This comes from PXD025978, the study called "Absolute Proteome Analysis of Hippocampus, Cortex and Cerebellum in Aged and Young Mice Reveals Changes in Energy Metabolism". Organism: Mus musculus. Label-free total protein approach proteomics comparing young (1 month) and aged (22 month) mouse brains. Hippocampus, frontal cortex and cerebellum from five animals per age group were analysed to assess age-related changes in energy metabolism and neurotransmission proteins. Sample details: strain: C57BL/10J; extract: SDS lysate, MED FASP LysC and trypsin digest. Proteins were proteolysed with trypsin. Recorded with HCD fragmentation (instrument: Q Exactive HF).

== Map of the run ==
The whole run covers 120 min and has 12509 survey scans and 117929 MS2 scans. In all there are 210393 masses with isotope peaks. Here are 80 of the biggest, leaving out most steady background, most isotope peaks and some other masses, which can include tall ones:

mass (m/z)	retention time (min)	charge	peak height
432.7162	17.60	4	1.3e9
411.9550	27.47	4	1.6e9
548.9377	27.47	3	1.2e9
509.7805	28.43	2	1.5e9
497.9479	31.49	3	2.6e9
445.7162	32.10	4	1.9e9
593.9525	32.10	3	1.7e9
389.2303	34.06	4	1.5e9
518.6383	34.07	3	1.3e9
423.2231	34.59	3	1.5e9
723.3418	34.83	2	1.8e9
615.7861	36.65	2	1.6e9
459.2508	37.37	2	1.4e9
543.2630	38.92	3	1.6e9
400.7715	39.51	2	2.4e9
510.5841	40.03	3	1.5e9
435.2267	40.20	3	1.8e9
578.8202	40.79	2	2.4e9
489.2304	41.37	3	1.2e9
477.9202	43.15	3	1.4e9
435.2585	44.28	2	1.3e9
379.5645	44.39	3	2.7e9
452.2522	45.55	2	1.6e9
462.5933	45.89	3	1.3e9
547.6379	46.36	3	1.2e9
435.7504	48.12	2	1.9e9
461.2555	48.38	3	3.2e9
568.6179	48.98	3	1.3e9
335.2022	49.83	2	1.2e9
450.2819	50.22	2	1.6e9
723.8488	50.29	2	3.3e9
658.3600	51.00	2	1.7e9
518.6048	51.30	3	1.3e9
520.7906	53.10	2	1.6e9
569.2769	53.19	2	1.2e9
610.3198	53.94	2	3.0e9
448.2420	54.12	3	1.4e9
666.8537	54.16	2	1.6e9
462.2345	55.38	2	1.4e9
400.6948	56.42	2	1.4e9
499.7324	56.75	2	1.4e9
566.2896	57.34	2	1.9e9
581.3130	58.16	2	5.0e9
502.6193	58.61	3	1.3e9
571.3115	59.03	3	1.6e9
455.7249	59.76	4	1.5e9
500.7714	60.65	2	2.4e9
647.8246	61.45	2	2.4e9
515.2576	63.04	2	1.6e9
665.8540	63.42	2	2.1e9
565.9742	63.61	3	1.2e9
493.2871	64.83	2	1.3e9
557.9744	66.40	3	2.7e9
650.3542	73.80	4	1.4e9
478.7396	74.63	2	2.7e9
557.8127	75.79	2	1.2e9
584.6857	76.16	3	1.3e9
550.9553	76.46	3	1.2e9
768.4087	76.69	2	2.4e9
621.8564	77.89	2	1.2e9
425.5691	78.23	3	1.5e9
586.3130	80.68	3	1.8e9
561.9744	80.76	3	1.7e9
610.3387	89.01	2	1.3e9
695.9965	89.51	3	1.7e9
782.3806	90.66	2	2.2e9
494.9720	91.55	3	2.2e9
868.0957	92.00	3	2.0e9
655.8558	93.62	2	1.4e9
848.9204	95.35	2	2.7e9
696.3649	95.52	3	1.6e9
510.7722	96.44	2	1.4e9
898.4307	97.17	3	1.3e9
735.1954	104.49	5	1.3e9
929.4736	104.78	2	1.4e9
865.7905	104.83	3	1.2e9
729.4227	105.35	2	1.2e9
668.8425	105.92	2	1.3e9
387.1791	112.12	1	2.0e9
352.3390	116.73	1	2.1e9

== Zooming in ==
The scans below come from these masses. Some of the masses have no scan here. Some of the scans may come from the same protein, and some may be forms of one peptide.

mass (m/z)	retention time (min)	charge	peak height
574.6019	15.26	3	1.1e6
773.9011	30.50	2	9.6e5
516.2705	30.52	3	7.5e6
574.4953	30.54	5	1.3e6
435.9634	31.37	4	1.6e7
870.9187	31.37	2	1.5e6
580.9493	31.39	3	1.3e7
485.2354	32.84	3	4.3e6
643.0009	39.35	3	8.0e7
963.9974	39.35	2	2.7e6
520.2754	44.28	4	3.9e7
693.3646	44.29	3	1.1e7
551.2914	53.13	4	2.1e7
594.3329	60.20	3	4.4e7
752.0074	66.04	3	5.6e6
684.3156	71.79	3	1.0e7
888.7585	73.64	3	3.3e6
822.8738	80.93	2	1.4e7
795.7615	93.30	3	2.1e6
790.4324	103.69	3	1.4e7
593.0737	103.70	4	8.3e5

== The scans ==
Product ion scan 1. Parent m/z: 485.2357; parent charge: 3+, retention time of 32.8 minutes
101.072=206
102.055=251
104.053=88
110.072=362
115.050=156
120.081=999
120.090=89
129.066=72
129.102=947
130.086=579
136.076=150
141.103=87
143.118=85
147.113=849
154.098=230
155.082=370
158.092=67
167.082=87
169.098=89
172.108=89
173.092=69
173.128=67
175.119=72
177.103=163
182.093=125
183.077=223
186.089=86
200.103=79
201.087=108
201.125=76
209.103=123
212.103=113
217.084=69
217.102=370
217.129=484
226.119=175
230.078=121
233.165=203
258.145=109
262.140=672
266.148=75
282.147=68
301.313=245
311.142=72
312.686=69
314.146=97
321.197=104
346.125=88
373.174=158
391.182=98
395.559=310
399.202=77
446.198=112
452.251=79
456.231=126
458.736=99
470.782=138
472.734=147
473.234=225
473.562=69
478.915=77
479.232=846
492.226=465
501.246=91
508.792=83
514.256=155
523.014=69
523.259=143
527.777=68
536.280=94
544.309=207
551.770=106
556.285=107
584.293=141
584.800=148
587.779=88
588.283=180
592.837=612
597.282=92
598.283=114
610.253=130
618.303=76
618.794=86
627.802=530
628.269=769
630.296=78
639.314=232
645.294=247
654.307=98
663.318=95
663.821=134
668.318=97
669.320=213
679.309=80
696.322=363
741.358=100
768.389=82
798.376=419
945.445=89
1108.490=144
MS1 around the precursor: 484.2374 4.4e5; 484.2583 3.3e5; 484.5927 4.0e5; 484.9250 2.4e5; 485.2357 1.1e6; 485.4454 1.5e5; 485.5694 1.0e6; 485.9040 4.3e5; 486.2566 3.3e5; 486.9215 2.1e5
Fragment annotation:
| m/z | ion |
|---|---|
| 101.07 | a1 |
| 102.06 | immonium E |
| 120.08 | immonium F |
| 129.10 | y1-H2O |
| 130.09 | y1-NH3 |
| 147.11 | y1 |
| 172.11 | a2 |
| 182.09 | b2-H2O |
| 183.08 | b2-NH3 |
| 200.10 | b2 |
| 262.14 | y2 |
| 314.15 | b6-H2O²⁺ |
| 346.13 | int TED |
| 373.17 | y3-H2O |
| 391.18 | y3 |
| 399.20 | b8-H2O²⁺ |
| 446.20 | int SSRD |
| 472.73 | b9-H2O²⁺ |
| 479.23 | p-H2O³⁺ |
| 492.23 | y4 |
| 523.26 | b10-H2O²⁺ |
| 584.29 | y10²⁺ |
| 584.80 | y10²⁺ M+1 |
| 587.78 | b11-H2O²⁺ |
| 618.79 | y11-H2O²⁺ |
| 627.80 | y11²⁺ |
| 628.27 | b6-NH3 |
| 645.29 | b6 |
| 663.32 | y12²⁺ |
| 663.82 | y12²⁺ M+1 |
| 696.32 | y6 |
| 741.36 | b7-NH3 |
| 798.38 | b8-NH3 |
| 945.45 | b9-NH3 |
Top hit: QASSRDLGFTEDK
Posterior probability: 99%
From: Protein bassoon (Bsn, O88737)

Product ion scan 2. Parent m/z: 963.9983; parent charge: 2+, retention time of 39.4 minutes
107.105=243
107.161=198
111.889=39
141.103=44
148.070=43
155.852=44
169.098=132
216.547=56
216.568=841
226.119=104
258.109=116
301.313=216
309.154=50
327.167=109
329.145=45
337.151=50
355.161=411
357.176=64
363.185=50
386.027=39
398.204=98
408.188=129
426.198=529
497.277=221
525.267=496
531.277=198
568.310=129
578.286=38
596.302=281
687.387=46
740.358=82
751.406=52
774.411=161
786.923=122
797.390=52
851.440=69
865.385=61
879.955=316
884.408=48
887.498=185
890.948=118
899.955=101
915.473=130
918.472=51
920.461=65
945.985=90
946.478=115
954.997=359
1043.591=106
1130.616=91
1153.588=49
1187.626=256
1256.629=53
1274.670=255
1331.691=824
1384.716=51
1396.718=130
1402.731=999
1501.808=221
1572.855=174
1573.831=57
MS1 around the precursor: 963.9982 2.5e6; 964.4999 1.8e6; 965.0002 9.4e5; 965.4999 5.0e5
Fragment annotation:
| m/z | ion |
|---|---|
| 141.10 | a2 |
| 169.10 | b2 |
| 226.12 | b3 |
| 258.11 | int AGE |
| 327.17 | a4 |
| 329.15 | int AGEA |
| 337.15 | b4-H2O |
| 355.16 | b4 |
| 357.18 | int GEAV |
| 363.19 | y3 |
| 398.20 | a5 |
| 408.19 | b5-H2O |
| 426.20 | b5 |
| 525.27 | b6 |
| 531.28 | y5 |
| 568.31 | a7 |
| 596.30 | b7 |
| 687.39 | y6 |
| 740.36 | b9 |
| 751.41 | y16²⁺ |
| 774.41 | y7 |
| 786.92 | y17²⁺ |
| 797.39 | b10 |
| 851.44 | y18²⁺ |
| 879.96 | y19²⁺ |
| 884.41 | b11 |
| 887.50 | y8 |
| 890.95 | b20²⁺ |
| 915.47 | y20²⁺ |
| 955.00 | p-H2O²⁺ |
| 1043.59 | y10 |
| 1130.62 | y11 |
| 1153.59 | b14 |
| 1187.63 | y12 |
| 1274.67 | y13 |
| 1331.69 | y14 |
| 1384.72 | y15-H2O |
| 1396.72 | b16 |
| 1402.73 | y15 |
| 1501.81 | y16 |
| 1572.86 | y17 |
Top hit: PAGEAVAGSGSGVLSRPASEK
Posterior probability: 99%
From: Protein bassoon (Bsn, O88737)

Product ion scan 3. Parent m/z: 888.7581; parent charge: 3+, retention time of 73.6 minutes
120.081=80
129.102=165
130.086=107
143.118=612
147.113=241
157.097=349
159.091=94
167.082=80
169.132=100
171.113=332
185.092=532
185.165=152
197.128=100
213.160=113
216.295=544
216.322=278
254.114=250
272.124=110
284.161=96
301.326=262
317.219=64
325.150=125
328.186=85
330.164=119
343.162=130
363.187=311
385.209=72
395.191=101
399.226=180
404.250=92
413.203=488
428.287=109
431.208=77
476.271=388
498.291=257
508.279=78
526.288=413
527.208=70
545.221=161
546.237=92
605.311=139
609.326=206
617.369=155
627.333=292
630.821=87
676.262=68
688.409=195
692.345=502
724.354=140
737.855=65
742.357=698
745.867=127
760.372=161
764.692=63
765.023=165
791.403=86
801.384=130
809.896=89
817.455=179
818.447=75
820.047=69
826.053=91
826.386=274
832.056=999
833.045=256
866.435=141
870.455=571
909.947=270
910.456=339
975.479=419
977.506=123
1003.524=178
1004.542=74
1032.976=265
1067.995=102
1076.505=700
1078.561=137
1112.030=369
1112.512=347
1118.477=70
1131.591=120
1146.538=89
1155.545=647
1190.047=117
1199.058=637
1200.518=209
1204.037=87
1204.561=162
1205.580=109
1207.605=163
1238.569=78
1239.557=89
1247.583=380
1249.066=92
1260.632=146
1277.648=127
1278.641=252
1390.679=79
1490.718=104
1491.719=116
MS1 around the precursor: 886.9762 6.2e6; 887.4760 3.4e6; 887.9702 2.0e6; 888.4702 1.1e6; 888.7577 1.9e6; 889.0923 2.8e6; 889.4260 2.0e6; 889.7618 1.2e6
Fragment annotation:
| m/z | ion |
|---|---|
| 129.10 | y1-H2O |
| 130.09 | y1-NH3 |
| 143.12 | a2 |
| 147.11 | y1 |
| 159.09 | immonium W |
| 171.11 | b2 |
| 254.11 | int PSS-H2O |
| 272.12 | int PSS |
| 317.22 | y3 |
| 343.16 | int PSSA |
| 385.21 | int LPSS |
| 404.25 | y4 |
| 545.22 | int PSSASD |
| 617.37 | y6 |
| 630.82 | y11²⁺ |
| 688.41 | y7 |
| 745.87 | y13²⁺ |
| 801.38 | y14-NH3²⁺ |
| 809.90 | y14²⁺ |
| 817.46 | y8 |
| 832.06 | y23³⁺ |
| 866.44 | y15²⁺ |
| 909.95 | y16²⁺ |
| 910.46 | y16²⁺ M+1 |
| 975.48 | y17²⁺ |
| 1003.52 | y9 |
| 1032.98 | y18²⁺ |
| 1068.00 | y19-NH3²⁺ |
| 1076.51 | y19²⁺ |
| 1112.03 | y20²⁺ |
| 1131.59 | y10 |
| 1146.54 | y21-H2O²⁺ |
| 1155.55 | y21²⁺ |
| 1190.05 | y22-H2O²⁺ |
| 1199.06 | y22²⁺ |
| 1238.57 | y23-H2O²⁺ |
| 1247.58 | y23²⁺ |
| 1260.63 | y11 |
| 1490.72 | y13 |
| 1491.72 | y13 M+1 |
Top hit: GLPSSASDMSLQTEEQWEAGRSGIK
Posterior probability: 99%
From: Protein bassoon (Bsn, O88737)

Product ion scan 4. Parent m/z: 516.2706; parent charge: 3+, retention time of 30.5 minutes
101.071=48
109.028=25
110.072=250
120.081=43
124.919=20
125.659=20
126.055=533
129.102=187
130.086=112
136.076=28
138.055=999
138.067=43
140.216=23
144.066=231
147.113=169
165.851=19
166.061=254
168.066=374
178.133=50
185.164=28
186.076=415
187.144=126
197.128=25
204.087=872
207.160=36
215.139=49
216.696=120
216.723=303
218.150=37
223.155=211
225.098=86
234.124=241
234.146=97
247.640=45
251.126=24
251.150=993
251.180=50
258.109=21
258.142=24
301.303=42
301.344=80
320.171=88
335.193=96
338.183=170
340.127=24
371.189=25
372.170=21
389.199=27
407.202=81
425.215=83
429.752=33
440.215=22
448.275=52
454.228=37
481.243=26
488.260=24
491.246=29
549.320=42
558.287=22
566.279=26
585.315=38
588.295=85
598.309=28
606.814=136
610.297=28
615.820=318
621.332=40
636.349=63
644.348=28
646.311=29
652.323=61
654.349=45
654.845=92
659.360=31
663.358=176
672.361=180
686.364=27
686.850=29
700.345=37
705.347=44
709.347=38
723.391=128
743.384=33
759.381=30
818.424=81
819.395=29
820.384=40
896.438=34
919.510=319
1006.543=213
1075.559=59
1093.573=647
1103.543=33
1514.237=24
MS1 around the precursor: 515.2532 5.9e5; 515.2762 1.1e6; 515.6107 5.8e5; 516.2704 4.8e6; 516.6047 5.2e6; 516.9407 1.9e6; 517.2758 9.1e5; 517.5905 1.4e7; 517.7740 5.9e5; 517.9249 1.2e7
Fragment annotation:
| m/z | ion |
|---|---|
| 110.07 | immonium H |
| 129.10 | y1-H2O |
| 130.09 | y1-NH3 |
| 138.06 | HexNAc fragment |
| 144.07 | HexNAc fragment |
| 147.11 | y1 |
| 168.07 | HexNAc-2H2O |
| 186.08 | HexNAc-H2O |
| 187.14 | int TL-CO |
| 197.13 | int PV |
| 204.09 | HexNAc |
| 215.14 | int TL |
| 223.16 | a2 |
| 225.10 | int HS |
| 234.15 | y2 |
| 251.15 | b2 |
| 320.17 | b3-H2O |
| 335.19 | y3 |
| 338.18 | b3 |
| 389.20 | b8-H2O²⁺ |
| 407.20 | b4-H2O |
| 425.22 | b4 |
| 448.28 | y4 |
| 549.32 | y5 |
| 606.81 | y12-H2O²⁺ |
| 615.82 | y12²⁺ |
| 621.33 | b6 |
| 636.35 | y6 |
| 672.36 | Y0²⁺ |
| 723.39 | y7 |
| 896.44 | b9 |
| 919.51 | y9 |
| 1006.54 | y10 |
| 1075.56 | y11-H2O |
| 1093.57 | y11 |
Top hit: LHSSPVSSTLTSK and O-linked sugar of composition HexNAc1 (+203.079 Da), position not fixed by the fragments
Posterior probability: 90%
From: Protein bassoon (Bsn, O88737)

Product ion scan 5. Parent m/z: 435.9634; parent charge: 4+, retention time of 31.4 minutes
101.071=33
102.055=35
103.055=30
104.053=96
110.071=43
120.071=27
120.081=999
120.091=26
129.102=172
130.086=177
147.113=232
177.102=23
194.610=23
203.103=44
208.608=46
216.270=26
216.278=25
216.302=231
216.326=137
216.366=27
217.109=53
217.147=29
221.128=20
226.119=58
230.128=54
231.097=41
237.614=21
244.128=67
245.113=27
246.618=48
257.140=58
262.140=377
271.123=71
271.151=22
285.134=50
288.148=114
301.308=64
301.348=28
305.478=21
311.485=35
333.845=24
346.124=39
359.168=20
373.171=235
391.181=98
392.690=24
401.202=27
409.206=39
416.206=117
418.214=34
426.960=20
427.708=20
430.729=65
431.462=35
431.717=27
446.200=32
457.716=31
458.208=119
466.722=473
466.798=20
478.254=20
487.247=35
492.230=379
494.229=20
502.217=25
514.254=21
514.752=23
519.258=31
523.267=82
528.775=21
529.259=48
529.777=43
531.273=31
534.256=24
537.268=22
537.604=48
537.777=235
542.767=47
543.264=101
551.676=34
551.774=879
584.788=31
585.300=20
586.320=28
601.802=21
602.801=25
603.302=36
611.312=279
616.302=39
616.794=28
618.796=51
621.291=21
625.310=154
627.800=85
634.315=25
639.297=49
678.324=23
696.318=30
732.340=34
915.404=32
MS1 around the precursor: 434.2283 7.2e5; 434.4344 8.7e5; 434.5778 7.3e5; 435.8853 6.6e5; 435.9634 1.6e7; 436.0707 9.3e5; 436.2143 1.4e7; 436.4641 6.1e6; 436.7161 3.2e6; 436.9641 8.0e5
Relative to scan 1, this peptide measures about 287.14 Da heavier. Recurring here: scan 1's y1, y2, y3, y4, y6 and y11²⁺. Shifted by that mass: that scan's b2 to 487.25 (b4 here).
Fragment annotation:
| m/z | ion |
|---|---|
| 101.07 | immonium Q |
| 102.06 | immonium E |
| 104.05 | immonium M |
| 120.08 | immonium F |
| 129.10 | y1-H2O |
| 130.09 | y1-NH3 |
| 147.11 | y1 |
| 203.10 | int TE-CO |
| 208.61 | b3²⁺ |
| 231.10 | int TE |
| 237.61 | y4-H2O²⁺ |
| 244.13 | b4²⁺ |
| 245.11 | y2-NH3 |
| 246.62 | y4²⁺ |
| 262.14 | y2 |
| 271.12 | b2-NH3 |
| 288.15 | b2 |
| 311.49 | b8³⁺ |
| 346.12 | int TED |
| 359.17 | int SRD |
| 373.17 | y3-H2O |
| 391.18 | y3 |
| 409.21 | b7²⁺ |
| 416.21 | b3 |
| 431.46 | p-H2O⁴⁺ |
| 446.20 | int SSRD |
| 457.72 | b8-H2O²⁺ |
| 458.21 | b8-NH3²⁺ |
| 466.72 | b8²⁺ |
| 487.25 | b4 |
| 492.23 | y4 |
| 514.25 | b9-H2O²⁺ |
| 514.75 | b9-NH3²⁺ |
| 523.27 | b9²⁺ |
| 537.27 | y14³⁺ |
| 542.77 | b10-H2O²⁺ |
| 543.26 | b10-NH3²⁺ |
| 551.77 | b10²⁺ |
| 616.30 | b11-H2O²⁺ |
| 616.79 | b11-NH3²⁺ |
| 618.80 | y11-H2O²⁺ |
| 621.29 | y5-H2O |
| 625.31 | b11²⁺ |
| 627.80 | y11²⁺ |
| 639.30 | y5 |
| 696.32 | y6 |
| 915.40 | b8-NH3 |
Top hit: MRQASSRDLGFTEDK
Posterior probability: 99%
From: Protein bassoon (Bsn, O88737)

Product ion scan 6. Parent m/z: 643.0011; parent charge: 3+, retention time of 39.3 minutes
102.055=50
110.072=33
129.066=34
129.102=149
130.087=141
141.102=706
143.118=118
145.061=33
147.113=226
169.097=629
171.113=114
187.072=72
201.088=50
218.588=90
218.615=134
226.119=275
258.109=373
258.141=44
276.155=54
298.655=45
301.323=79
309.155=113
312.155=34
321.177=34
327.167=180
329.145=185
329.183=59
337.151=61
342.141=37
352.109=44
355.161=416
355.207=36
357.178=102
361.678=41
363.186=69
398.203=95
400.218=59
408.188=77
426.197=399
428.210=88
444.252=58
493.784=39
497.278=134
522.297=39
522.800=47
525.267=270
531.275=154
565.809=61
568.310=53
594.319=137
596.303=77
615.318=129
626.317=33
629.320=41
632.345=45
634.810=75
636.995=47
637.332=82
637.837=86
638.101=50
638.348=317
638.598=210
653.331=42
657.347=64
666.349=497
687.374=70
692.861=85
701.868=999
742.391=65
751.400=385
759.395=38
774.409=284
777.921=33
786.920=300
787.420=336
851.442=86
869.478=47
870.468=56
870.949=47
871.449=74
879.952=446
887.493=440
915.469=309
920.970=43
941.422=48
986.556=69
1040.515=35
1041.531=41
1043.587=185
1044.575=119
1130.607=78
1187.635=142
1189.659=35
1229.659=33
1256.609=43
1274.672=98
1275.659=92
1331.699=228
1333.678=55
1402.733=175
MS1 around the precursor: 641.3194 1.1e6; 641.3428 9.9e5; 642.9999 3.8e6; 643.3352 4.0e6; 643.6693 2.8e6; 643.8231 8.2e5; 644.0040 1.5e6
The same neutral mass as scan 2, in a different charge state and at about the same time. The peaks in common include scan 2's y13, y14, y15, y16²⁺, y17²⁺, y18²⁺, y19²⁺ and y20²⁺.
Fragment annotation:
| m/z | ion |
|---|---|
| 102.06 | immonium E |
| 129.07 | int AG |
| 129.10 | y1-H2O |
| 130.09 | y1-NH3 |
| 141.10 | a2 |
| 143.12 | int AV-CO |
| 145.06 | int GS |
| 147.11 | y1 |
| 169.10 | b2 |
| 171.11 | int AV |
| 187.07 | int GE |
| 201.09 | int EA |
| 226.12 | b3 |
| 258.11 | int AGE |
| 258.14 | y2-H2O |
| 276.16 | y2 |
| 327.17 | a4 |
| 329.15 | int AGEA |
| 337.15 | b4-H2O |
| 355.16 | b4 |
| 357.18 | int GEAV |
| 363.19 | y3 |
| 398.20 | a5 |
| 408.19 | b5-H2O |
| 426.20 | b5 |
| 444.25 | y8²⁺ |
| 493.78 | y9²⁺ |
| 522.30 | y10²⁺ |
| 522.80 | y10²⁺ M+1 |
| 525.27 | b6 |
| 531.28 | y5 |
| 565.81 | y11²⁺ |
| 568.31 | a7 |
| 594.32 | y12²⁺ |
| 596.30 | b7 |
| 629.32 | y13-NH3²⁺ |
| 637.00 | p-H2O³⁺ |
| 637.33 | p-NH3³⁺ |
| 637.84 | y13²⁺ |
| 653.33 | b8 |
| 657.35 | y14-H2O²⁺ |
| 666.35 | y14²⁺ |
| 687.37 | y6 |
| 692.86 | y15-H2O²⁺ |
| 701.87 | y15²⁺ |
| 742.39 | y16-H2O²⁺ |
| 751.40 | y16²⁺ |
| 774.41 | y7 |
| 777.92 | y17-H2O²⁺ |
| 786.92 | y17²⁺ |
| 787.42 | y17²⁺ M+1 |
| 851.44 | y18²⁺ |
| 869.48 | y8-H2O |
| 870.47 | y8-NH3 |
| 870.95 | y19-H2O²⁺ |
| 871.45 | y19-H2O²⁺ M+1 |
| 879.95 | y19²⁺ |
| 887.49 | y8 |
| 915.47 | y20²⁺ |
| 941.42 | b12 |
| 986.56 | y9 |
| 1043.59 | y10 |
| 1130.61 | y11 |
| 1187.64 | y12 |
| 1274.67 | y13 |
| 1331.70 | y14 |
| 1402.73 | y15 |
Top hit: PAGEAVAGSGSGVLSRPASEK
Posterior probability: 99%
From: Protein bassoon (Bsn, O88737)

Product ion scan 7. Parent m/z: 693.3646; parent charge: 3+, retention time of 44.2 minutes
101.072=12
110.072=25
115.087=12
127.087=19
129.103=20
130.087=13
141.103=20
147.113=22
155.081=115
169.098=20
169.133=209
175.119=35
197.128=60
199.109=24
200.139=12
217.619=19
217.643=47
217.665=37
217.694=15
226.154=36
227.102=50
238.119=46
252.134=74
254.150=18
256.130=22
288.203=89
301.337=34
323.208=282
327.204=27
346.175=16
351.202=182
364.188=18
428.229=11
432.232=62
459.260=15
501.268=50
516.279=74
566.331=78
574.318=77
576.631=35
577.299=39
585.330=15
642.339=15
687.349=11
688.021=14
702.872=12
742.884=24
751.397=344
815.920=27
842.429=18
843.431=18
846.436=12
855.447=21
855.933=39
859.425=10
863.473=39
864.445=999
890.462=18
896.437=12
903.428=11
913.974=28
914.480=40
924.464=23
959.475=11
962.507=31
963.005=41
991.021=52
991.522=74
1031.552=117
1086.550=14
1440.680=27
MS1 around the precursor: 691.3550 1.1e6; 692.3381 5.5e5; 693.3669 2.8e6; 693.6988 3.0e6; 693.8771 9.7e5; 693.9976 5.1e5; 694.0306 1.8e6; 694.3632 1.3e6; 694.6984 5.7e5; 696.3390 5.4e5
Fragment annotation:
| m/z | ion |
|---|---|
| 110.07 | immonium H |
| 127.09 | a2 |
| 141.10 | int PA-CO |
| 155.08 | b2 |
| 169.10 | int PA |
| 169.13 | int PV-CO |
| 175.12 | y1 |
| 197.13 | int PV |
| 199.11 | int TP |
| 227.10 | int PE |
| 252.13 | b3 |
| 254.15 | int GPV |
| 288.20 | y2 |
| 323.21 | a4 |
| 351.20 | b4 |
| 574.32 | y10²⁺ |
| 577.30 | b6 |
| 585.33 | y5 |
| 702.87 | y13²⁺ |
| 742.88 | y14-NH3²⁺ |
| 751.40 | y14²⁺ |
| 815.92 | y15²⁺ |
| 855.45 | y16-H2O²⁺ |
| 855.93 | y16-NH3²⁺ |
| 864.45 | y16²⁺ |
| 913.97 | y17²⁺ |
| 914.48 | y17²⁺ M+1 |
| 962.51 | y18²⁺ |
| 963.01 | y18²⁺ M+1 |
| 991.02 | y19²⁺ |
| 991.52 | y19²⁺ M+1 |
Top hit: PGPVPEPGAEPHRATPAELR
Posterior probability: 99%
From: Protein bassoon (Bsn, O88737)

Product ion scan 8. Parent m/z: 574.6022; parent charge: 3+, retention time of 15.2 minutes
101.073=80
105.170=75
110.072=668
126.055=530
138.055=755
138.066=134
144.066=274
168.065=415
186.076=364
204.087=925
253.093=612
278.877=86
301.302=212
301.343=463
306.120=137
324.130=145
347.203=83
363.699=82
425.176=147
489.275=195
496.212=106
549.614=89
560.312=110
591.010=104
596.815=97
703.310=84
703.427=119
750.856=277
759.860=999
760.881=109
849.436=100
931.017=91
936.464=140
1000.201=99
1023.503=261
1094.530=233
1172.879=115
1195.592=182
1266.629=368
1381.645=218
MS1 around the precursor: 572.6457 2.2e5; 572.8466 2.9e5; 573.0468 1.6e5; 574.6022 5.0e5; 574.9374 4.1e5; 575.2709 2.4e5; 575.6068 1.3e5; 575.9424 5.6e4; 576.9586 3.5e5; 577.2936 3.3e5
Fragment annotation:
| m/z | ion |
|---|---|
| 110.07 | immonium H |
| 138.06 | HexNAc fragment |
| 144.07 | HexNAc fragment |
| 168.07 | HexNAc-2H2O |
| 186.08 | HexNAc-H2O |
| 204.09 | HexNAc |
| 253.09 | b2 |
| 306.12 | b3-H2O |
| 324.13 | b3 |
| 347.20 | y3 |
| 425.18 | b4 |
| 489.28 | y5 |
| 496.21 | b5 |
| 560.31 | y6 |
| 759.86 | Y0²⁺ |
| 849.44 | y9 |
| 936.46 | y10 |
| 1023.50 | y11 |
| 1094.53 | y12 |
| 1195.59 | y13 |
| 1266.63 | y14 |
| 1381.65 | y15 |
Top hit: HDATASSSTTAAATAR + O-linked sugar of composition HexNAc1 (+203.079 Da) (site open)
Posterior probability: 90%
From: Protein bassoon (Bsn, O88737)

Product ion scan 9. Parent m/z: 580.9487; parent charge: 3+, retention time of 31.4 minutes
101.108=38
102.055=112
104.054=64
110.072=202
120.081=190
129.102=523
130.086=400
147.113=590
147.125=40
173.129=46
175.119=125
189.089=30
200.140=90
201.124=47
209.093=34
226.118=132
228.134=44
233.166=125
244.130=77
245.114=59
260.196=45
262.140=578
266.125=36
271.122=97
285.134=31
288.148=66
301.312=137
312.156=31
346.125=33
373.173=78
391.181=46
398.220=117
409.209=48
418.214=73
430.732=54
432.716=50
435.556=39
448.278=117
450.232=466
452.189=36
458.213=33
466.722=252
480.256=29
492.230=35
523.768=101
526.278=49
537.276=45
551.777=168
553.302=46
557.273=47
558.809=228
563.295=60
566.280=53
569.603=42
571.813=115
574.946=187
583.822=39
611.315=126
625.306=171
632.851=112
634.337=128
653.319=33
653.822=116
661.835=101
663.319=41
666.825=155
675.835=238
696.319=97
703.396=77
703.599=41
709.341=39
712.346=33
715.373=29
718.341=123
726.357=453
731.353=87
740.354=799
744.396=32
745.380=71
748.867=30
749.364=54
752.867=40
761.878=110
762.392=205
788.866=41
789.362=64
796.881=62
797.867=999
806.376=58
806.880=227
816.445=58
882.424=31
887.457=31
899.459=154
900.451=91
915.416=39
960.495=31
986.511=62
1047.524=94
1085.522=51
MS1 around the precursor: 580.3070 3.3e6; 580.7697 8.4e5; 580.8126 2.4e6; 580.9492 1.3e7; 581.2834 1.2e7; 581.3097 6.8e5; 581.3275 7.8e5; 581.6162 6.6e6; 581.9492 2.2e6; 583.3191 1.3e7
Same neutral mass as scan 5, in a different charge state and at about the same time. Recurring here: scan 5's b8²⁺, b10²⁺, b11²⁺, y1, y2, y3, y4 and y6.
Fragment annotation:
| m/z | ion |
|---|---|
| 101.11 | immonium K |
| 102.06 | immonium E |
| 104.05 | immonium M |
| 120.08 | immonium F |
| 129.10 | y1-H2O |
| 130.09 | y1-NH3 |
| 147.11 | y1 |
| 244.13 | y2-H2O |
| 245.11 | y2-NH3 |
| 262.14 | y2 |
| 271.12 | b2-NH3 |
| 288.15 | b2 |
| 346.13 | int TED |
| 373.17 | y3-H2O |
| 391.18 | y3 |
| 409.21 | b7²⁺ |
| 458.21 | b8-NH3²⁺ |
| 466.72 | b8²⁺ |
| 492.23 | y4 |
| 551.78 | b10²⁺ |
| 574.95 | p-H2O³⁺ |
| 625.31 | b11²⁺ |
| 663.32 | y12²⁺ |
| 666.83 | b12-H2O²⁺ |
| 675.84 | b12²⁺ |
| 696.32 | y6 |
| 718.34 | y13-H2O²⁺ |
| 731.35 | b13-H2O²⁺ |
| 740.35 | b13²⁺ |
| 788.87 | b14-H2O²⁺ |
| 789.36 | b14-NH3²⁺ |
| 796.88 | y14-NH3²⁺ |
| 797.87 | b14²⁺ |
| 915.42 | b8-NH3 |
| 1085.52 | b10-NH3 |
Top hit: MRQASSRDLGFTEDK
Posterior probability: 99%
From: Protein bassoon (Bsn, O88737)
Likely interfering peptide: IFHQADTSLK (2+, m/z 580.31): y2 260.20, b3 398.22, y4 448.28, b4 526.28, y6 634.34, y8 899.46

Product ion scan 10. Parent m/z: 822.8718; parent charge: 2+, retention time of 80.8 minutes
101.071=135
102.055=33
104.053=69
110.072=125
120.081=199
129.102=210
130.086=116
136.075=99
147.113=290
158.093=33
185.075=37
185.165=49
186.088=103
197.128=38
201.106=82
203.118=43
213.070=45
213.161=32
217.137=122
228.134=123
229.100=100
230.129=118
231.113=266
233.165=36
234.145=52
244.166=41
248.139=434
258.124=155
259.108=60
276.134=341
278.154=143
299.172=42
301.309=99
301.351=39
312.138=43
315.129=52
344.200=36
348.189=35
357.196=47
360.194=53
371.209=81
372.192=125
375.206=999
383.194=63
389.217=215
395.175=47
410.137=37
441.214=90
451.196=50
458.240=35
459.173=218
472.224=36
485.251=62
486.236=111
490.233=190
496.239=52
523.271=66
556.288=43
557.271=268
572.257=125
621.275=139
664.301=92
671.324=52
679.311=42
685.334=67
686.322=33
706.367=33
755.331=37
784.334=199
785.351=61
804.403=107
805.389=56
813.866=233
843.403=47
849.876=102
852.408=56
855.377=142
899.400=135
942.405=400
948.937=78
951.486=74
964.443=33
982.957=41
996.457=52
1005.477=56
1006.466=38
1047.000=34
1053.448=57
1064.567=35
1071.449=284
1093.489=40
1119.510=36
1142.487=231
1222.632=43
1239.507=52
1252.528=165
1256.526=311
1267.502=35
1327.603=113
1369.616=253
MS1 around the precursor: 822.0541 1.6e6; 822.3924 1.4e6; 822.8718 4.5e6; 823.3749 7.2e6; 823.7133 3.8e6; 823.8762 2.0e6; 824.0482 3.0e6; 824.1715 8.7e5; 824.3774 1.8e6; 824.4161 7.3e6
Fragment annotation:
| m/z | ion |
|---|---|
| 101.07 | a1 |
| 102.06 | immonium E |
| 104.05 | immonium M |
| 120.08 | immonium F |
| 129.10 | y1-H2O |
| 130.09 | y1-NH3 |
| 136.08 | immonium Y |
| 147.11 | y1 |
| 158.09 | int NA-CO |
| 186.09 | int NA |
| 201.11 | int PM-CO |
| 228.13 | int LN |
| 229.10 | int PM |
| 248.14 | a2 |
| 258.12 | b2-H2O |
| 259.11 | b2-NH3 |
| 276.13 | b2 |
| 278.15 | y2 |
| 299.17 | int LNA |
| 315.13 | int NAE |
| 357.20 | y3-H2O |
| 371.21 | b3-H2O |
| 372.19 | b3-NH3 |
| 375.21 | y3 |
| 389.22 | b3 |
| 410.14 | int YMD |
| 472.22 | y4-H2O |
| 485.25 | b4-H2O |
| 486.24 | b4-NH3 |
| 490.23 | y4 |
| 556.29 | b5-H2O |
| 557.27 | b5-NH3 |
| 621.28 | y5 |
| 685.33 | b6-H2O |
| 784.33 | y6 |
| 813.87 | p-H2O²⁺ |
| 843.40 | b8-H2O |
| 855.38 | y7 |
| 942.41 | y8 |
| 1006.47 | b9-H2O |
| 1053.45 | y9-H2O |
| 1071.45 | y9 |
| 1142.49 | y10 |
| 1239.51 | y11-NH3 |
| 1252.53 | b11-H2O |
| 1256.53 | y11 |
| 1369.62 | y12 |
Top hit: QFLNAESAYMDPMK
Posterior probability: 99%
From: Protein bassoon (Bsn, O88737)

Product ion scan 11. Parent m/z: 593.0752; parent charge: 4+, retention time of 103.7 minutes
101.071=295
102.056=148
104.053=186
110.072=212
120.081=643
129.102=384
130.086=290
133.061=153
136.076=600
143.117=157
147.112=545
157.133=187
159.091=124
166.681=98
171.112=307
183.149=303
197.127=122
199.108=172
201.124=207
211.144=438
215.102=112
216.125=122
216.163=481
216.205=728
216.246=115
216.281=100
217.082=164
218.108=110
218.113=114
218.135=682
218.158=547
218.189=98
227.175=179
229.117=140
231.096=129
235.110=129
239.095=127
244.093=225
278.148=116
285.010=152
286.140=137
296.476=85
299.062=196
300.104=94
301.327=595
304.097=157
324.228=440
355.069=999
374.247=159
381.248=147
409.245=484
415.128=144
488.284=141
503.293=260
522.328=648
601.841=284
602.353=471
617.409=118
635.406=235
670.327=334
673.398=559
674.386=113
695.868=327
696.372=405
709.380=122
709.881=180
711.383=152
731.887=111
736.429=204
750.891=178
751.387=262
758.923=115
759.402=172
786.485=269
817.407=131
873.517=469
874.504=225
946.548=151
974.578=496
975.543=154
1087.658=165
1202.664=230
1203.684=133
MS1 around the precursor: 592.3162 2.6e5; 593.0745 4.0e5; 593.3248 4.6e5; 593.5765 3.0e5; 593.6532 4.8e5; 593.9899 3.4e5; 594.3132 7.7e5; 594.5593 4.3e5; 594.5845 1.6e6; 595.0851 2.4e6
Fragment annotation:
| m/z | ion |
|---|---|
| 101.07 | immonium Q |
| 102.06 | immonium E |
| 104.05 | immonium M |
| 129.10 | y1-H2O |
| 130.09 | y1-NH3 |
| 147.11 | y1 |
| 171.11 | a2 |
| 199.11 | b2 |
| 278.15 | b3-H2O |
| 304.10 | int GMD |
| 324.23 | int PII |
| 374.25 | y3 |
| 381.25 | a4 |
| 409.25 | b4 |
| 503.29 | y4 |
| 522.33 | b5 |
| 601.84 | y11²⁺ |
| 602.35 | y5 |
| 617.41 | b6-H2O |
| 635.41 | b6 |
| 673.40 | y6 |
| 695.87 | y13²⁺ |
| 696.37 | y13²⁺ M+1 |
| 750.89 | y14-H2O²⁺ |
| 751.39 | y14-NH3²⁺ |
| 786.49 | y7 |
| 817.41 | y15²⁺ |
| 873.52 | y8 |
| 974.58 | y9 |
| 1087.66 | y10 |
| 1202.66 | y11 |
Top hit: PTPIILTDQGMDLTSLAVEARK
Posterior probability: 99%
From: Protein bassoon (Bsn, O88737)

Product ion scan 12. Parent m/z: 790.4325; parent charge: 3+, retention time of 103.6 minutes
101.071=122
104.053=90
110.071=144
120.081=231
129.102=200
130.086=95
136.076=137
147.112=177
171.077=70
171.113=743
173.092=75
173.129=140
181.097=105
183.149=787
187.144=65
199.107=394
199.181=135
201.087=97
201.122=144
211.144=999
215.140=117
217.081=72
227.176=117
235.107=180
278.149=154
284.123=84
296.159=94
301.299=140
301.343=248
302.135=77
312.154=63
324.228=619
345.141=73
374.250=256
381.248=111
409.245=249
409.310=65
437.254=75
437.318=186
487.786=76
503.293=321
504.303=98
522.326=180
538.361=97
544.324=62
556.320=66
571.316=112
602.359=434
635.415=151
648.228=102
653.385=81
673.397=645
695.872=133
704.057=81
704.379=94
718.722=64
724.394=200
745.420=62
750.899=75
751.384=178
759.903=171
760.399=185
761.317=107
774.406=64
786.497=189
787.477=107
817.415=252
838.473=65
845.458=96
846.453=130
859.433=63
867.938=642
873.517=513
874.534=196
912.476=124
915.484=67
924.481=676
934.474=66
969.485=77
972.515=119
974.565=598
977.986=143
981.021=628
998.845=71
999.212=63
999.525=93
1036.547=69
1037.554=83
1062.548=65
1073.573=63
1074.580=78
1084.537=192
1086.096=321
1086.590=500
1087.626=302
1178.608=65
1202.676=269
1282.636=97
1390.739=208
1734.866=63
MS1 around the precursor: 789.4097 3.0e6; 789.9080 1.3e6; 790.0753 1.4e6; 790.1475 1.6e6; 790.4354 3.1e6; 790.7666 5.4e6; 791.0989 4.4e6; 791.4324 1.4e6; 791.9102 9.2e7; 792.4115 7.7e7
The same neutral mass as scan 11, in a different charge state and at about the same time. Recurring here: scan 11's y4, y5, y6, y8, y9, y11, y13²⁺ and y15²⁺.
Fragment annotation:
| m/z | ion |
|---|---|
| 101.07 | immonium Q |
| 104.05 | immonium M |
| 129.10 | y1-H2O |
| 130.09 | y1-NH3 |
| 147.11 | y1 |
| 171.11 | a2 |
| 173.09 | int EA-CO |
| 173.13 | int SL-CO |
| 181.10 | b2-H2O |
| 183.15 | int PI-CO |
| 187.14 | int LT-CO |
| 199.11 | b2 |
| 199.18 | int II-CO |
| 201.09 | int EA |
| 201.12 | int SL |
| 211.14 | int PI |
| 215.14 | int LT |
| 217.08 | int TD |
| 227.18 | int II |
| 278.15 | b3-H2O |
| 296.16 | b3 |
| 324.23 | int PII |
| 345.14 | int TDQ |
| 374.25 | y3 |
| 381.25 | a4 |
| 409.25 | b4 |
| 437.25 | y8²⁺ |
| 487.79 | y9²⁺ |
| 503.29 | y4 |
| 522.33 | b5 |
| 538.36 | int PIILT |
| 544.32 | y10²⁺ |
| 602.36 | y5 |
| 635.42 | b6 |
| 653.39 | int PIILTD |
| 673.40 | y6 |
| 695.87 | y13²⁺ |
| 724.39 | y20³⁺ |
| 750.90 | y14-H2O²⁺ |
| 751.38 | y14-NH3²⁺ |
| 759.90 | y14²⁺ |
| 760.40 | y14²⁺ M+1 |
| 817.42 | y15²⁺ |
| 859.43 | y16-NH3²⁺ |
| 867.94 | y16²⁺ |
| 873.52 | y8 |
| 915.48 | y17-H2O²⁺ |
| 924.48 | y17²⁺ |
| 972.52 | y18-NH3²⁺ |
| 974.57 | y9 |
| 981.02 | y18²⁺ |
| 1037.55 | y19²⁺ |
| 1086.10 | y20²⁺ |
| 1086.59 | y20²⁺ M+1 |
| 1202.68 | y11 |
| 1282.64 | b12 |
| 1390.74 | y13 |
| 1734.87 | y16 |
Top hit: PTPIILTDQGMDLTSLAVEARK
Posterior probability: 99%
From: Protein bassoon (Bsn, O88737)

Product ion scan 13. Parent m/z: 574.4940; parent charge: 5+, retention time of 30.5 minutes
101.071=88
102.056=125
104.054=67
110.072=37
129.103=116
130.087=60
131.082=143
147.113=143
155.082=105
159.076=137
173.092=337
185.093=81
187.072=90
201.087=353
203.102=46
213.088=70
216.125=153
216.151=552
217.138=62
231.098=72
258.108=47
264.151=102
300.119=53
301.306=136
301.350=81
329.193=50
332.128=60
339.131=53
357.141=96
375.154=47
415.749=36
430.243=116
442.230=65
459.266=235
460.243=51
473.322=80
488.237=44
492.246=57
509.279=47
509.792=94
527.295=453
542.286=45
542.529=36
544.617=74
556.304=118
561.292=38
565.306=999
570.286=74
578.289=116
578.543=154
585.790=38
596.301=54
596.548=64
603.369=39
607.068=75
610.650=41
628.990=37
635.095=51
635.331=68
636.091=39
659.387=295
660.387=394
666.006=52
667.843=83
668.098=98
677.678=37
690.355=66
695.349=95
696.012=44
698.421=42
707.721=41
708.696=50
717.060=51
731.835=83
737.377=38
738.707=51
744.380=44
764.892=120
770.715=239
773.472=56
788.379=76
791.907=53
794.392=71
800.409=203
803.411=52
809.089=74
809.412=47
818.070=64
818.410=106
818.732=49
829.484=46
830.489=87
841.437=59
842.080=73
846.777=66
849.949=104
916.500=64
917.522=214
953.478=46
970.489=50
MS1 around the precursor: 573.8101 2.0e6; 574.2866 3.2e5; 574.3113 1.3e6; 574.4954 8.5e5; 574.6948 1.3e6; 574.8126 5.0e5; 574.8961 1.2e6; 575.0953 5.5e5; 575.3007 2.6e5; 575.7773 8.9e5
Fragment annotation:
| m/z | ion |
|---|---|
| 101.07 | immonium Q |
| 102.06 | immonium E |
| 104.05 | immonium M |
| 110.07 | immonium H |
| 173.09 | a2 |
| 201.09 | b2 |
| 264.15 | y5²⁺ |
| 329.19 | y3 |
| 332.13 | b3 |
| 430.24 | y4 |
| 509.28 | y5-H2O |
| 527.30 | y5 |
| 542.29 | b15³⁺ |
| 561.29 | b16³⁺ |
| 585.79 | b10²⁺ |
| 635.33 | b11²⁺ |
| 690.36 | b13-H2O²⁺ |
| 738.71 | b22³⁺ |
| 764.89 | y16²⁺ |
| 791.91 | y17-NH3²⁺ |
| 800.41 | y17²⁺ |
| 841.44 | b16²⁺ |
| 849.95 | y18²⁺ |
| 953.48 | y10 |
Top hit: AEMLQRQQGQVAGARGPHGGPSQPTGPR
Posterior probability: 90%
From: Protein bassoon (Bsn, O88737)

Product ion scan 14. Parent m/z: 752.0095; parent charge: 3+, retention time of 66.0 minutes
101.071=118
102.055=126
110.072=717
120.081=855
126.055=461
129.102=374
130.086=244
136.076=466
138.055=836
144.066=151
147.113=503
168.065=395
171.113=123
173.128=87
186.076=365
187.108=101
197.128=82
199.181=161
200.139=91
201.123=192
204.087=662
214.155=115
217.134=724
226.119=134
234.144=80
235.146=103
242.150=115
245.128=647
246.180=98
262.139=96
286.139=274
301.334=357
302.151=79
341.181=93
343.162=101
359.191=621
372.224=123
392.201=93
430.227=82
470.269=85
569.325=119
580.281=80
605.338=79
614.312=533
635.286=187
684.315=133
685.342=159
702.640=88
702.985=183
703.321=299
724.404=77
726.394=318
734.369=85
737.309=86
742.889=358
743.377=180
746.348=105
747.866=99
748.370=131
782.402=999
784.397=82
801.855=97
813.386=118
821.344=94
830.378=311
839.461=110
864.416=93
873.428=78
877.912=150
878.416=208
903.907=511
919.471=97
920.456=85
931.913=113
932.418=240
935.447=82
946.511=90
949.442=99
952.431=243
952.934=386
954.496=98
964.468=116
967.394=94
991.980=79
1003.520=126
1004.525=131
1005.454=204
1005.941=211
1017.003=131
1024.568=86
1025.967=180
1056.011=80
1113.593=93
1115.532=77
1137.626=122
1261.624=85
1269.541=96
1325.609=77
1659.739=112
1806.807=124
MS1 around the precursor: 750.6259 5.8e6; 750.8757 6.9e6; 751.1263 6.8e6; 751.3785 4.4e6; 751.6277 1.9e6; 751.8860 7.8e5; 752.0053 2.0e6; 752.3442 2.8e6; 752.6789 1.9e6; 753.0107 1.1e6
Fragment annotation:
| m/z | ion |
|---|---|
| 110.07 | immonium H |
| 120.08 | immonium F |
| 129.10 | y1-H2O |
| 130.09 | y1-NH3 |
| 138.06 | HexNAc fragment |
| 144.07 | HexNAc fragment |
| 147.11 | y1 |
| 168.07 | HexNAc-2H2O |
| 186.08 | HexNAc-H2O |
| 204.09 | HexNAc |
| 217.13 | a2 |
| 245.13 | b2 |
| 262.14 | y2 |
| 302.15 | int PFG |
| 341.18 | y3-H2O |
| 359.19 | y3 |
| 392.20 | b3 |
| 430.23 | y4 |
| 614.31 | y6 |
| 684.32 | Y0³⁺ |
| 685.34 | y7 |
| 782.40 | y8 |
| 801.86 | y16²⁺ |
| 830.38 | y17²⁺ |
| 903.91 | y18²⁺ |
| 919.47 | y9 |
| 952.43 | y19²⁺ |
| 952.93 | y19²⁺ M+1 |
| 967.39 | b10-H2O |
| 1025.97 | Y0²⁺ |
| 1269.54 | b12 |
| 1659.74 | y17 |
| 1806.81 | y18 |
Top hit: FPFGSSCTGTFHPAPSAPDK and O-linked sugar of composition HexNAc1 (+203.079 Da), position not fixed by the fragments
Posterior probability: 90%
From: Protein bassoon (Bsn, O88737)

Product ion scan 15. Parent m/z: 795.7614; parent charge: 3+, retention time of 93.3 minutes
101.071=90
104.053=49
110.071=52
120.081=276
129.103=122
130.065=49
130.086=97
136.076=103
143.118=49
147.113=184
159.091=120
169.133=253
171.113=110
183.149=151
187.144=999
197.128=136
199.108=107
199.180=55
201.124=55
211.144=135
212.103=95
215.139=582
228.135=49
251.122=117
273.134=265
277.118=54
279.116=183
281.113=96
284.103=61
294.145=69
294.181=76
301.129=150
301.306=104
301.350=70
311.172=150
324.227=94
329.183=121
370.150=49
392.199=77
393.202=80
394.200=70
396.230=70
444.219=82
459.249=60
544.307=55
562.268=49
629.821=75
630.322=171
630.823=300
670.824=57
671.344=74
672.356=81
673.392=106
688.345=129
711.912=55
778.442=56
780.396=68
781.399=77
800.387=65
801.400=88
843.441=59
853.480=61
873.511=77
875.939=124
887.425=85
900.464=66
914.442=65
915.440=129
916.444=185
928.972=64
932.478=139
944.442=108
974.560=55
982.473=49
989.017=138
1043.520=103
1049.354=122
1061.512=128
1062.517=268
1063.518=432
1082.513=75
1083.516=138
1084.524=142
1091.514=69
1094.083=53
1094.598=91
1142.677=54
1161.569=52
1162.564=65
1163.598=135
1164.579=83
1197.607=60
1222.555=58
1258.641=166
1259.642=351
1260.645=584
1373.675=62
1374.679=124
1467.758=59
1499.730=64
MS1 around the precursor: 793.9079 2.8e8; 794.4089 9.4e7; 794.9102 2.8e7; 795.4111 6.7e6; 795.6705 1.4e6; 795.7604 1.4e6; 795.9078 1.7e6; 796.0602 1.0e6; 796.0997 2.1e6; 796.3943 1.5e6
Relative to scan 12, the neutral mass is about 15.99 Da heavier. Shared peaks include that scan's b2, y1, y6, y8 and y9. Shifted by that mass, divided by the ion's charge: scan 12's y16²⁺ to 875.94, y17²⁺ to 932.48, y18²⁺ to 989.02, y20²⁺ to 1094.08.
Fragment annotation:
| m/z | ion |
|---|---|
| 101.07 | immonium Q |
| 104.05 | immonium M |
| 129.10 | y1-H2O |
| 130.09 | y1-NH3 |
| 147.11 | y1 |
| 171.11 | a2 |
| 199.11 | b2 |
| 673.39 | y6 |
| 873.51 | y8 |
| 875.94 | y16²⁺ |
| 932.48 | y17²⁺ |
| 974.56 | y9 |
| 989.02 | y18²⁺ |
| 1094.08 | y20²⁺ |
Top hit: PTPIILTDQGM(ox)DLTSLAVEARK
Posterior probability: 90%
From: Protein bassoon (Bsn, O88737)

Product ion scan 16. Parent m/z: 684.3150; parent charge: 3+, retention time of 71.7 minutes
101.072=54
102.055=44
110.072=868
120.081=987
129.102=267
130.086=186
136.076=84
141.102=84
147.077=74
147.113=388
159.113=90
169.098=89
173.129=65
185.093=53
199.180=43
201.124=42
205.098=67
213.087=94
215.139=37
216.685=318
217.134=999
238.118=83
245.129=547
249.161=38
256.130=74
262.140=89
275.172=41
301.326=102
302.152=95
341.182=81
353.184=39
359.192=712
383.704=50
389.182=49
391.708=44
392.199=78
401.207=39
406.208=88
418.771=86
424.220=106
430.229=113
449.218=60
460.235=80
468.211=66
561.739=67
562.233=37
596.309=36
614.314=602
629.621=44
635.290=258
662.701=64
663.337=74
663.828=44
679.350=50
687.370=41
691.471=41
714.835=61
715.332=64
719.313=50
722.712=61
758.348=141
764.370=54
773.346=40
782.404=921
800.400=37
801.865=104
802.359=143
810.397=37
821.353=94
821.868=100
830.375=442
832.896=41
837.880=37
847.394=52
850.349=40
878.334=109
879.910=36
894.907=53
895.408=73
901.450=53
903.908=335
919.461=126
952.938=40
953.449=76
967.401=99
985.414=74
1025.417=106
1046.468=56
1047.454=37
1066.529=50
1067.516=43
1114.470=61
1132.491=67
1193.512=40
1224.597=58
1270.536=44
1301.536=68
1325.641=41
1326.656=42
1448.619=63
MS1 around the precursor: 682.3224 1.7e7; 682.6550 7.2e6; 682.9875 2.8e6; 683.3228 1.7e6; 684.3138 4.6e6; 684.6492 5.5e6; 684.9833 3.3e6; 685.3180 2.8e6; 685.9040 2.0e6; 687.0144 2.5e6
Fragment annotation:
| m/z | ion |
|---|---|
| 110.07 | immonium H |
| 120.08 | immonium F |
| 129.10 | y1-H2O |
| 130.09 | y1-NH3 |
| 141.10 | int PA-CO |
| 147.11 | y1 |
| 169.10 | int PA |
| 185.09 | int PS |
| 205.10 | int FG |
| 213.09 | int PD |
| 217.13 | a2 |
| 238.12 | int APS-H2O |
| 245.13 | b2 |
| 256.13 | int APS |
| 262.14 | y2 |
| 302.15 | int PFG |
| 341.18 | y3-H2O |
| 353.18 | int PAPS |
| 359.19 | y3 |
| 389.18 | int PFGS |
| 391.71 | y8²⁺ |
| 392.20 | b3 |
| 424.22 | int PAPSA |
| 430.23 | y4 |
| 449.22 | b4 |
| 460.24 | y9²⁺ |
| 468.21 | int PSAPD |
| 596.31 | y6-H2O |
| 614.31 | y6 |
| 635.29 | y19³⁺ |
| 714.84 | y14²⁺ |
| 715.33 | y14²⁺ M+1 |
| 719.31 | b14²⁺ |
| 758.35 | y15²⁺ |
| 782.40 | y8 |
| 801.87 | y16²⁺ |
| 802.36 | b16-H2O²⁺ |
| 821.87 | y17-NH3²⁺ |
| 830.38 | y17²⁺ |
| 837.88 | b17-H2O²⁺ |
| 894.91 | y18-H2O²⁺ |
| 895.41 | b18²⁺ |
| 901.45 | y9-H2O |
| 903.91 | y18²⁺ |
| 919.46 | y9 |
| 967.40 | b10-H2O |
| 985.41 | b10 |
| 1066.53 | y10 |
| 1114.47 | b11-H2O |
| 1224.60 | y12 |
| 1325.64 | y13 |
| 1326.66 | y13 M+1 |
Top hit: FPFGSSCTGTFHPAPSAPDK
Posterior probability: 99%
From: Protein bassoon (Bsn, O88737)

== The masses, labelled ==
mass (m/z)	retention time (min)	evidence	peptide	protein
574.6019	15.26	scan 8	HDATASSSTTAAATAR with O-linked sugar of composition HexNAc1 (+203.079 Da); the site is not settled	Bsn
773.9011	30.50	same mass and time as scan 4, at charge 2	LHSSPVSSTLTSK, carrying O-linked sugar of composition HexNAc1 (+203.079 Da) at an undetermined site	Bsn
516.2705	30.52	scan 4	LHSSPVSSTLTSK, carrying O-linked sugar of composition HexNAc1 (+203.079 Da) at an undetermined site	Bsn
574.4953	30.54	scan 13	AEMLQRQQGQVAGARGPHGGPSQPTGPR	Bsn
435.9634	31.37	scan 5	MRQASSRDLGFTEDK	Bsn
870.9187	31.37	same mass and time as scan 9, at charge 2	MRQASSRDLGFTEDK	Bsn
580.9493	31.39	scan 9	MRQASSRDLGFTEDK	Bsn
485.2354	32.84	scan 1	QASSRDLGFTEDK	Bsn
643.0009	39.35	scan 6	PAGEAVAGSGSGVLSRPASEK	Bsn
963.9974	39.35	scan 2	PAGEAVAGSGSGVLSRPASEK	Bsn
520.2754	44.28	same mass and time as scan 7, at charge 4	PGPVPEPGAEPHRATPAELR	Bsn
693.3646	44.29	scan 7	PGPVPEPGAEPHRATPAELR	Bsn
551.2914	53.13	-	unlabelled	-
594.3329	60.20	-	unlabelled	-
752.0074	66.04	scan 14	FPFGSSCTGTFHPAPSAPDK and O-linked sugar of composition HexNAc1 (+203.079 Da), position not fixed by the fragments	Bsn
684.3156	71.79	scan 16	FPFGSSCTGTFHPAPSAPDK	Bsn
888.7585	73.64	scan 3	GLPSSASDMSLQTEEQWEAGRSGIK	Bsn
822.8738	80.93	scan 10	QFLNAESAYMDPMK	Bsn
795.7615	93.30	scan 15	PTPIILTDQGM(ox)DLTSLAVEARK	Bsn
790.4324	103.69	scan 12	PTPIILTDQGMDLTSLAVEARK	Bsn
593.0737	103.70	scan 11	PTPIILTDQGMDLTSLAVEARK	Bsn

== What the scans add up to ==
- Scans 1, 2, 3, 4, 5, 6, 7, 8, 9, 10, 11, 12, 13, 14, 15 and 16: 11 peptides of Protein bassoon (Bsn, O88737). These scans cover residues 1205-1232, 1281-1295, 1300-1313, 1367-1379, 1677-1698, 1836-1855, 1912-1931, 2344-2364, 2538-2562 and 2653-2668 of its 3942 residues.